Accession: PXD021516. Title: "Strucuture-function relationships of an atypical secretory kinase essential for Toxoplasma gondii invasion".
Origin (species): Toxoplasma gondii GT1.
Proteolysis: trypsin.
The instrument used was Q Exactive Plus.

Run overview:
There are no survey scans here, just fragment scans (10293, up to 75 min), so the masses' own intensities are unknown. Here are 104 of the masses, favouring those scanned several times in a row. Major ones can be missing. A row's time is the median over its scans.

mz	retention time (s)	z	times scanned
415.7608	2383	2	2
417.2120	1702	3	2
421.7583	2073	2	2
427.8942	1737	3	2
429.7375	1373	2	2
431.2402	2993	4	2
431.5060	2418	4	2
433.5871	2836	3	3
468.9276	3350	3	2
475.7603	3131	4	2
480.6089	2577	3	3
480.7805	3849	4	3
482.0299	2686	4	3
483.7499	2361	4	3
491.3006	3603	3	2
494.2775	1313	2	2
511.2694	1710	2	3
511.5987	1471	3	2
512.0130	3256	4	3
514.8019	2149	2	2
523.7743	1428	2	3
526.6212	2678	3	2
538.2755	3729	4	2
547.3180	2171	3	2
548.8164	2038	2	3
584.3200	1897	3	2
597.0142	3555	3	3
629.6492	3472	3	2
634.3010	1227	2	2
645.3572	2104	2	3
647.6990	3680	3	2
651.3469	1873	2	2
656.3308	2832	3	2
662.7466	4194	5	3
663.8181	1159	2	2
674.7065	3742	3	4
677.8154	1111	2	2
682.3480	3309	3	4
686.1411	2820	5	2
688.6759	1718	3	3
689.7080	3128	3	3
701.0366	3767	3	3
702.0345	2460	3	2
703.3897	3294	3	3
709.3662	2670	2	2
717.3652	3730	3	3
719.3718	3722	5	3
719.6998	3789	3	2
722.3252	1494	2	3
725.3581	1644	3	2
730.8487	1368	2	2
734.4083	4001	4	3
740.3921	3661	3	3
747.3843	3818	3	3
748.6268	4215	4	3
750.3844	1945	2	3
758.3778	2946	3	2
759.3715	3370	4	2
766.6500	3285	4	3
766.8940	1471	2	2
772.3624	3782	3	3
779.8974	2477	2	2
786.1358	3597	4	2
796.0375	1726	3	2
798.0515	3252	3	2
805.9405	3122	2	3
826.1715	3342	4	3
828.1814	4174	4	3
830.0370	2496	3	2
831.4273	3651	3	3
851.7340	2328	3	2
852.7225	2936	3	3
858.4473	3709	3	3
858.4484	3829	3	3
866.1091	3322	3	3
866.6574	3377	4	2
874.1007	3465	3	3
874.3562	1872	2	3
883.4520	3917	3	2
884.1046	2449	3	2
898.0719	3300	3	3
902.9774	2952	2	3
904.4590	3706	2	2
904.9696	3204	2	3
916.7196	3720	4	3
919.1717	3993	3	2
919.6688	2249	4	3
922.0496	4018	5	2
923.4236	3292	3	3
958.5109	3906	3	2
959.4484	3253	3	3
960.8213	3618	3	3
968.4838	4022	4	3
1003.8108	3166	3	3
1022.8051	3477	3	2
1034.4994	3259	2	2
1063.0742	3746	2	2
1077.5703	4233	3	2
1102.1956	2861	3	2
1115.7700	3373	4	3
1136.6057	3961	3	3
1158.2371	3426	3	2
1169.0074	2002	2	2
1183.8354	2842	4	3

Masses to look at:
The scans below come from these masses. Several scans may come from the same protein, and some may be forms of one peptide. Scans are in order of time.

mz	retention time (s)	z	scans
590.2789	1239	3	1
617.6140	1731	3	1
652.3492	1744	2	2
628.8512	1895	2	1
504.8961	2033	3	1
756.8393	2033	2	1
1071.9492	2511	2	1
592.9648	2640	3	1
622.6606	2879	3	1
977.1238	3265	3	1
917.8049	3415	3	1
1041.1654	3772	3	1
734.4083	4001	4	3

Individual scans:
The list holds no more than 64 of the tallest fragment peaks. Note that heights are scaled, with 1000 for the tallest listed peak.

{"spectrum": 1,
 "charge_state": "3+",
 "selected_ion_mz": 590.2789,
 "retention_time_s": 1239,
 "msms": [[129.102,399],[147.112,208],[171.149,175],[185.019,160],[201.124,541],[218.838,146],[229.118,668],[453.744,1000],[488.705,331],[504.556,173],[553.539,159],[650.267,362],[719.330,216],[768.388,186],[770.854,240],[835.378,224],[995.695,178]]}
Proposed peptide: VELKHEGPC[Carbamidomethyl]EADEQK
Estimated probability: 90%
From: Protease inhibitor PI2 (TGGT1_208450, A0A125YJP6)
Interpreted peaks:
y1-H2O	129.102
y1	147.112
a2	201.124
b2	229.118
y8^2	488.705
y11^2	650.267
y6	719.330
y13^2	770.854
y14^2	835.378

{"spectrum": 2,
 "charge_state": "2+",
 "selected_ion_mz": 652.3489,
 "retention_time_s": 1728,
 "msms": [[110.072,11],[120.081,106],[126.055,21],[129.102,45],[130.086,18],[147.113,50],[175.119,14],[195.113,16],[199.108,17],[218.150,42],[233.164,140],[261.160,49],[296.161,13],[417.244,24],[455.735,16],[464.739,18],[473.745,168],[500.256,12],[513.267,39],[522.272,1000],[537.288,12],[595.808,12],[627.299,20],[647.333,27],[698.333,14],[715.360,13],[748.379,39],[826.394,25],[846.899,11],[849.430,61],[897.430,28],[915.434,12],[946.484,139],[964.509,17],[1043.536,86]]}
Proposed peptide: FLPPTTTEAQAK
Estimated probability: 99%
From: H(+)-transporting two-sector ATPase (TGGT1_256970, S7WF08)
Interpreted peaks:
immonium F	120.081
y1-H2O	129.102
y1-NH3	130.086
y1	147.113
int. PP	195.113
int. PT	199.108
y2	218.150
a2	233.164
b2	261.160
int. PPT	296.161
y4	417.244
y9-H2O^2	464.739
y9^2	473.745
y10-H2O^2	513.267
y10^2	522.272
int. PPTTTE	627.299
y6	647.333
y7	748.379
y8	849.430
y9	946.484
y10	1043.536

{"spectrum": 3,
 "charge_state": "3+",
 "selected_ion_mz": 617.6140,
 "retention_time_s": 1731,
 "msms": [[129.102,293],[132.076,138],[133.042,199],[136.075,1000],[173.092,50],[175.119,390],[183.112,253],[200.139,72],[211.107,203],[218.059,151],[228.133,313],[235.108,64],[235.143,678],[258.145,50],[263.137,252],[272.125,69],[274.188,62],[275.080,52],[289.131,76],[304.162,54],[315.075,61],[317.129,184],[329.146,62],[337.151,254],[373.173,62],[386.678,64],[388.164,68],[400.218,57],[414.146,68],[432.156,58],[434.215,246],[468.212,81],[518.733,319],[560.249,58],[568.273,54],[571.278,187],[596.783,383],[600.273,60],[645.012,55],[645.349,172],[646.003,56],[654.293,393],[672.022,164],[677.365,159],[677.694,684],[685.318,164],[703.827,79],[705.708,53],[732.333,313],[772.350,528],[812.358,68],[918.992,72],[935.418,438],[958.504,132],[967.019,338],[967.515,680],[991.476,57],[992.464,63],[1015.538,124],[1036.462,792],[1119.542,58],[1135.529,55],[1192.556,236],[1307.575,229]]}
Proposed peptide: LNC[Carbamidomethyl]GVDGVTYSNHC[Carbamidomethyl]VR
Estimated probability: 99%
From: Protease inhibitor PI2 (TGGT1_208450, A0A125YJP6)
Interpreted peaks:
immonium C(cam)	133.042
immonium Y	136.075
y1	175.119
a2	200.139
b2-NH3	211.107
int. C[Carbamidomethyl]G	218.059
b2	228.133
int. GVT	258.145
int. GVD	272.125
y2	274.188
int. NC[Carbamidomethyl]	275.080
int. C[Carbamidomethyl]GV	317.129
int. GVDG	329.146
int. DGVT	373.173
y6^2	386.678
b3	388.164
int. C[Carbamidomethyl]GVD	432.156
y3	434.215
y7^2	468.212
y8^2	518.733
y9^2	568.273
y4	571.278
y10^2	596.783
y11^2	654.293
y5	685.318
y12^2	703.827
y13^2	732.333
y6	772.350
y14^2	812.358
y7	935.418
y8	1036.462
y9	1135.529
y10	1192.556
y11	1307.575

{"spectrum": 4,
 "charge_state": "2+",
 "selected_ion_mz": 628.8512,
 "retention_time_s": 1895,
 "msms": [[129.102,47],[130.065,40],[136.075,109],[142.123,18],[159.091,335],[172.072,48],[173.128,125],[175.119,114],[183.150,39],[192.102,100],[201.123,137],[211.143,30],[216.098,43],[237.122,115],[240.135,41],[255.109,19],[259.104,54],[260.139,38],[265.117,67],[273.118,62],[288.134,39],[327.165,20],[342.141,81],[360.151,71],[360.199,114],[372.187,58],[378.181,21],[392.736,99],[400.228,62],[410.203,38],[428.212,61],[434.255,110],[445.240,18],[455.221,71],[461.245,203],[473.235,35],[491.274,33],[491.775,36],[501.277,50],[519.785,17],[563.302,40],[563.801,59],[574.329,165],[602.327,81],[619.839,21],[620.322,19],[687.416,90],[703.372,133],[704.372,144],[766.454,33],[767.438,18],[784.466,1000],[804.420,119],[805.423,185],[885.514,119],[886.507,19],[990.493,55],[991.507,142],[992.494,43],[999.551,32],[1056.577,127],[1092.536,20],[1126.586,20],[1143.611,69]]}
Proposed peptide: LSGNTPLLTGQR
Estimated probability: 99%
From: H(+)-transporting two-sector ATPase (TGGT1_256970, S7WF08)
Interpreted peaks:
int. GN	172.072
a2	173.128
y1	175.119
int. PL-CO	183.150
b2	201.123
int. PL	211.143
int. NT	216.098
b3-H2O	240.135
int. GNT-H2O	255.109
int. SGN	259.104
int. GNT	273.118
int. SGNT	360.151
y3	360.199
b4	372.187
y7^2	392.736
y8-H2O^2	434.255
a5	445.240
b5-H2O	455.221
y4	461.245
b5	473.235
y9-H2O^2	491.274
y9-H2O^2 iso1	491.775
y10-H2O^2	519.785
y11-H2O^2	563.302
y5	574.329
precursor-H2O^2	619.839
y6	687.416
y7-H2O	766.454
y7-NH3	767.438
y7	784.466
y8	885.514
y9	999.551
y10	1056.577
y11-NH3	1126.586
y11	1143.611
Apparently also in the isolation window: YTWTTTTGPAR [z=2] - b2 265.117, y4 400.228, y5 501.277, y6 602.327, y7 703.372, y8 804.420, y9 990.493

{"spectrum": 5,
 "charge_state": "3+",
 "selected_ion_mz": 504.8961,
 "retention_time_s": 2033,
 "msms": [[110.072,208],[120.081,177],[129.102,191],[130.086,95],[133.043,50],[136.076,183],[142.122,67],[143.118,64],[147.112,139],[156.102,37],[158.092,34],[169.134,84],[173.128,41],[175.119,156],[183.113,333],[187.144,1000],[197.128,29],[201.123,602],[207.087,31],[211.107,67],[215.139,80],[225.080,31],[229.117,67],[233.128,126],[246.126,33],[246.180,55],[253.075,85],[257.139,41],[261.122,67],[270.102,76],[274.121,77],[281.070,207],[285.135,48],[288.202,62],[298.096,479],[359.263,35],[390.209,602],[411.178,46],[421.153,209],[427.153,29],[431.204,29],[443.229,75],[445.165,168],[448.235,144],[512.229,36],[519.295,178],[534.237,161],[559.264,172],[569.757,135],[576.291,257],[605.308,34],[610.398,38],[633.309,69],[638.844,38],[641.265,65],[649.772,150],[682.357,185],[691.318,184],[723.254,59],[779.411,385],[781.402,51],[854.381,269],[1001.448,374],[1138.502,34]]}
Proposed peptide: TIC[Carbamidomethyl]HFYDQC[Carbamidomethyl]LR
Estimated probability: 99%
From: H(+)-transporting two-sector ATPase (TGGT1_256970, S7WF08)
Interpreted peaks:
immonium H	110.072
immonium F	120.081
immonium C(cam)	133.043
immonium Y	136.076
y1-NH3	158.092
y1	175.119
a2	187.144
b2-H2O	197.128
b2	215.139
int. IC[Carbamidomethyl]-CO	246.126
int. HF-CO	257.139
int. C[Carbamidomethyl]H-CO	270.102
int. IC[Carbamidomethyl]	274.121
int. HF	285.135
y2	288.202
int. C[Carbamidomethyl]H	298.096
int. IC[Carbamidomethyl]H	411.178
y3-NH3	431.204
int. C[Carbamidomethyl]HF	445.165
y3	448.235
b4	512.229
y4-NH3	559.264
y8^2	569.757
y4	576.291
y9-NH3^2	641.265
y9^2	649.772
y5	691.318
y6	854.381
y7	1001.448
y8	1138.502

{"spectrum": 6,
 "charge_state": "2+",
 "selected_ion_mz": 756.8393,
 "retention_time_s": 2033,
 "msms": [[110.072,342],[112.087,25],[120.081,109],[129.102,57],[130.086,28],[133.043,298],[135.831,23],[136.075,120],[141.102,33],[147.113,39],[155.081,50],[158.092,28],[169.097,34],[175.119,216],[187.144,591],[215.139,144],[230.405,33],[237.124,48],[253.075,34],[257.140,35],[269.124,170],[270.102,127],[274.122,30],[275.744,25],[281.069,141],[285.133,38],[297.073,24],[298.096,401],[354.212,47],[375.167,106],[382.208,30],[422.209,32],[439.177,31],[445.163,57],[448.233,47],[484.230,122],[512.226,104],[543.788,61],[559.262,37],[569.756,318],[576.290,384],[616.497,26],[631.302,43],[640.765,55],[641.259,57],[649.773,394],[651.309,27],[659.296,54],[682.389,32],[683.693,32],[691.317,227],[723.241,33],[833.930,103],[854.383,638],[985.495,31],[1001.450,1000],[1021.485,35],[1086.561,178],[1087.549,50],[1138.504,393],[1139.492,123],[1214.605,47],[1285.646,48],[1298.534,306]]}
The same neutral mass as scan 5, at another charge and at about the same time. Recurring here: that scan's y3, y4, y5, y6, y7, y8, y8^2 and y9^2.
Proposed peptide: TIC[Carbamidomethyl]HFYDQC[Carbamidomethyl]LR
Estimated probability: 99%
From: H(+)-transporting two-sector ATPase (TGGT1_256970, S7WF08)
Interpreted peaks:
immonium H	110.072
immonium R-NH3	112.087
immonium F	120.081
immonium C(cam)	133.043
immonium Y	136.075
y1-NH3	158.092
y1	175.119
a2	187.144
b2	215.139
int. HF-CO	257.140
int. C[Carbamidomethyl]H-CO	270.102
int. IC[Carbamidomethyl]	274.122
int. HF	285.133
int. C[Carbamidomethyl]H	298.096
b3	375.167
int. C[Carbamidomethyl]HF	445.163
y3	448.233
a4	484.230
b4	512.226
y4-NH3	559.262
y8^2	569.756
y4	576.290
a5	631.302
y9-H2O^2	640.765
y9-NH3^2	641.259
y9^2	649.773
b5	659.296
y5	691.317
y6	854.383
y7	1001.450
y8	1138.504
y9	1298.534

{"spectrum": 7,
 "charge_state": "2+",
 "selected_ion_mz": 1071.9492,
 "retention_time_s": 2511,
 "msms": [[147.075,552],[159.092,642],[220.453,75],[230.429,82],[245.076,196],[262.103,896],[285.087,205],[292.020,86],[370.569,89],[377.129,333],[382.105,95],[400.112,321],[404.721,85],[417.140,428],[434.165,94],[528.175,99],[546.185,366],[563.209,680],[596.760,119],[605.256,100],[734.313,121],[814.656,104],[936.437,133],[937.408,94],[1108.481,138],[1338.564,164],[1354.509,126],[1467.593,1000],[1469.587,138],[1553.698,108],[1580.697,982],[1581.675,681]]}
Proposed peptide: LLHEGPC[Carbamidomethyl]EGDTEEIWDDQ
Estimated probability: 99%
From: Protease inhibitor PI2 (TGGT1_208450, A0A125YJP6)
Interpreted peaks:
y1	147.075
immonium W	159.092
y2-NH3	245.076
y2	262.103
y3	377.129
int. WDD	417.140
y4-NH3	546.185
y4	563.209
b11^2	605.256
b13^2	734.313
b8	936.437
b10	1108.481
b12	1338.564
b13	1467.593
b14	1580.697

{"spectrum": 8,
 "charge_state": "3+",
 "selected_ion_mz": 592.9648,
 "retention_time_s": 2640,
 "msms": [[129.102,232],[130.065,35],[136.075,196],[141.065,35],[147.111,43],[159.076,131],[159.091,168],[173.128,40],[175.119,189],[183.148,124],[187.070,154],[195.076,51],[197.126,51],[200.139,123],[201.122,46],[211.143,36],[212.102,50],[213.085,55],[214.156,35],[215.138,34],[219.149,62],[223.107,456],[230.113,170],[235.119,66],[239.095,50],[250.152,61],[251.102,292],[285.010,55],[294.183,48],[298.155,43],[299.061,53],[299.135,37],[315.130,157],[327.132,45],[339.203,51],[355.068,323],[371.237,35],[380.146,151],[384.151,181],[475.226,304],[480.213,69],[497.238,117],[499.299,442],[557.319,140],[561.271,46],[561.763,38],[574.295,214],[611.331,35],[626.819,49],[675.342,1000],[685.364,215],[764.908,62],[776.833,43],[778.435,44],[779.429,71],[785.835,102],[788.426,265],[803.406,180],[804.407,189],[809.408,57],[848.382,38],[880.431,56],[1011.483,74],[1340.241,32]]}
Proposed peptide: GEQIPIQMAHDWPVR
Estimated probability: 99%
From: H(+)-transporting two-sector ATPase (TGGT1_256970, S7WF08)
Interpreted peaks:
a2	159.076
immonium W	159.091
y1	175.119
b2	187.070
b3	315.130
int. QIP	339.203
y3	371.237
y8-H2O^2	497.238
y4	557.319
y9-H2O^2	561.271
y9-NH3^2	561.763
y10^2	626.819
y11^2	675.342
y6	809.408
y7	880.431
y8	1011.483

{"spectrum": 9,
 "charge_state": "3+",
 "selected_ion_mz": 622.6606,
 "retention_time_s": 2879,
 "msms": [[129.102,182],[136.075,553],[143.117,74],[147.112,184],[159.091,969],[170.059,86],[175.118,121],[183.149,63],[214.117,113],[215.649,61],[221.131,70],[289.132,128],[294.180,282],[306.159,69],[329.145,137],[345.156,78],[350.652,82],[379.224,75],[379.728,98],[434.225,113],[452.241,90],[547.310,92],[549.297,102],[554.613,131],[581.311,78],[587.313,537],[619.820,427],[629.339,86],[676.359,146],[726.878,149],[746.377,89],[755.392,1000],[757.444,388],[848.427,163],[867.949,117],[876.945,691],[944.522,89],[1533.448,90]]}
Proposed peptide: IGWGTIYNTMRPTISR
Estimated probability: 99%
From: H(+)-transporting two-sector ATPase (TGGT1_256970, S7WF08)
Interpreted peaks:
immonium Y	136.075
a2	143.117
immonium W	159.091
y1	175.118
int. WGT	345.156
y10^2	619.820
y11^2	676.359
y12^2	726.878
b13^2	746.377
y13^2	755.392
y14^2	848.427
y15-H2O^2	867.949
y15^2	876.945

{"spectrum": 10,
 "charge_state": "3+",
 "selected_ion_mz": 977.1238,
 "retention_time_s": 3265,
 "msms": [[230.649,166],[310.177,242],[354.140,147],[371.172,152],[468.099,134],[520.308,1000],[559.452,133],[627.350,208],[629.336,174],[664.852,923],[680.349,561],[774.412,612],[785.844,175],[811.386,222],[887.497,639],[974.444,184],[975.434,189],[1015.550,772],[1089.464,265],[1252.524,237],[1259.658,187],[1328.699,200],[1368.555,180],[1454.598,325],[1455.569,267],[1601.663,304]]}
Proposed peptide: IIREDFLQQNAFSDYDYMC[Carbamidomethyl]PLYK
Estimated probability: 99%
From: H(+)-transporting two-sector ATPase (TGGT1_256970, S7WF08)
Interpreted peaks:
y2	310.177
int. C[Carbamidomethyl]PL	371.172
y4	520.308
b5	627.350
b10^2	629.336
b11^2	664.852
y5	680.349
b6	774.412
y6	811.386
b7	887.497
y7	974.444
b8	1015.550
y8	1089.464
y9	1252.524
b11	1328.699
y11	1454.598
y12	1601.663

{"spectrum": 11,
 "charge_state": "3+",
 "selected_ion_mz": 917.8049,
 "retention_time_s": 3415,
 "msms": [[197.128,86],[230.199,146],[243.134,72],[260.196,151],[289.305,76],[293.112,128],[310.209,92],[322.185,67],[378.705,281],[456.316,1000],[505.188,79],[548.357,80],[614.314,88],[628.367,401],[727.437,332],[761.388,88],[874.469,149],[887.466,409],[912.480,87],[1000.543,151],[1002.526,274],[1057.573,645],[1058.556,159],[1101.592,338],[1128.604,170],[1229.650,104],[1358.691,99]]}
Proposed peptide: LEGDKAFIQVYEETAGLC[Carbamidomethyl]VGDPVLK
Estimated probability: 99%
From: H(+)-transporting two-sector ATPase (TGGT1_256970, S7WF08)
Interpreted peaks:
int. PV	197.128
b2	243.134
y2	260.196
int. YE	293.112
y4	456.316
b6	614.314
y6	628.367
y7	727.437
b7	761.388
b8	874.469
y8	887.466
y9	1000.543
b9	1002.526
y10	1057.573
b10	1101.592
y11	1128.604
y12	1229.650
y13	1358.691

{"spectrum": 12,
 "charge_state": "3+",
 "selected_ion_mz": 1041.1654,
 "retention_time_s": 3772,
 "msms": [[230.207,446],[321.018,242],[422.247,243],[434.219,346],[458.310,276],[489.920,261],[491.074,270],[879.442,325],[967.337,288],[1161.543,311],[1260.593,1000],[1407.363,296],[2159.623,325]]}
Proposed peptide: GNEMAEVLTEFPELTTVVNGQEEGIMQR
Estimated probability: 60%
From: H(+)-transporting two-sector ATPase (TGGT1_256970, S7WF08), if the peptide is right
Interpreted peaks:
y3	434.219
y10	1161.543
y11	1260.593

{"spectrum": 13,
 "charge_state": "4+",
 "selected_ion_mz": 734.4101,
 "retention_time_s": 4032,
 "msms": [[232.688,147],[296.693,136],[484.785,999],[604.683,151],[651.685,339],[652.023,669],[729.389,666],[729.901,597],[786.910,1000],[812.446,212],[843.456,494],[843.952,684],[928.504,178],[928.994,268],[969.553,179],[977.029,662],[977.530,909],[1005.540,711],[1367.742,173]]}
Proposed peptide: TGKPLSVELGPGLLDNIFDGIQRPLER
Estimated probability: 90%
From: H(+)-transporting two-sector ATPase (TGGT1_256970, S7WF08)
Interpreted peaks:
y8^2	484.785
y17^3	651.685
y17^3 iso1	652.023
y12^2	729.389
precursor-H2O^4	729.901
y13^2	786.910
b8	812.446
y14^2	843.456
y14^2 iso1	843.952
y16^2	928.504
y17^2	977.029
y17^2 iso1	977.530
y18^2	1005.540

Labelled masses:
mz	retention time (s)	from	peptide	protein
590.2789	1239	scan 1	VELKHEGPC[Carbamidomethyl]EADEQK	Protease inhibitor PI2 (A0A125YJP6)
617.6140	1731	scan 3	LNC[Carbamidomethyl]GVDGVTYSNHC[Carbamidomethyl]VR	Protease inhibitor PI2 (A0A125YJP6)
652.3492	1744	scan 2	FLPPTTTEAQAK	H(+)-transporting two-sector ATPase (S7WF08)
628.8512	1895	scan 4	LSGNTPLLTGQR	H(+)-transporting two-sector ATPase (S7WF08)
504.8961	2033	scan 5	TIC[Carbamidomethyl]HFYDQC[Carbamidomethyl]LR	H(+)-transporting two-sector ATPase (S7WF08)
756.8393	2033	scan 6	TIC[Carbamidomethyl]HFYDQC[Carbamidomethyl]LR	H(+)-transporting two-sector ATPase (S7WF08)
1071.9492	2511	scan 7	LLHEGPC[Carbamidomethyl]EGDTEEIWDDQ	Protease inhibitor PI2 (A0A125YJP6)
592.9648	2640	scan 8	GEQIPIQMAHDWPVR	H(+)-transporting two-sector ATPase (S7WF08)
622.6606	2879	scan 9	IGWGTIYNTMRPTISR	H(+)-transporting two-sector ATPase (S7WF08)
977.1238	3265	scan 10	IIREDFLQQNAFSDYDYMC[Carbamidomethyl]PLYK	H(+)-transporting two-sector ATPase (S7WF08)
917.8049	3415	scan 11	LEGDKAFIQVYEETAGLC[Carbamidomethyl]VGDPVLK	H(+)-transporting two-sector ATPase (S7WF08)
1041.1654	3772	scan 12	GNEMAEVLTEFPELTTVVNGQEEGIMQR (uncertain)	H(+)-transporting two-sector ATPase (S7WF08), if the peptide is right
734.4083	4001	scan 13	TGKPLSVELGPGLLDNIFDGIQRPLER	H(+)-transporting two-sector ATPase (S7WF08)

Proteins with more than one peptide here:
- Scans 1, 3 and 7: 3 peptides of Protease inhibitor PI2 (TGGT1_208450, A0A125YJP6). These scans cover residues 122-137, 233-247 and 301-318 of its 318 residues.
- Scans 2, 4, 5, 6, 8, 9, 10, 11 and 13: 8 peptides of H(+)-transporting two-sector ATPase (TGGT1_256970, S7WF08). These scans cover residues 55-106, 197-211, 220-231, 513-535, 542-552, 564-579 and 585-596 of its 616 residues. Scan 12 may belong here too.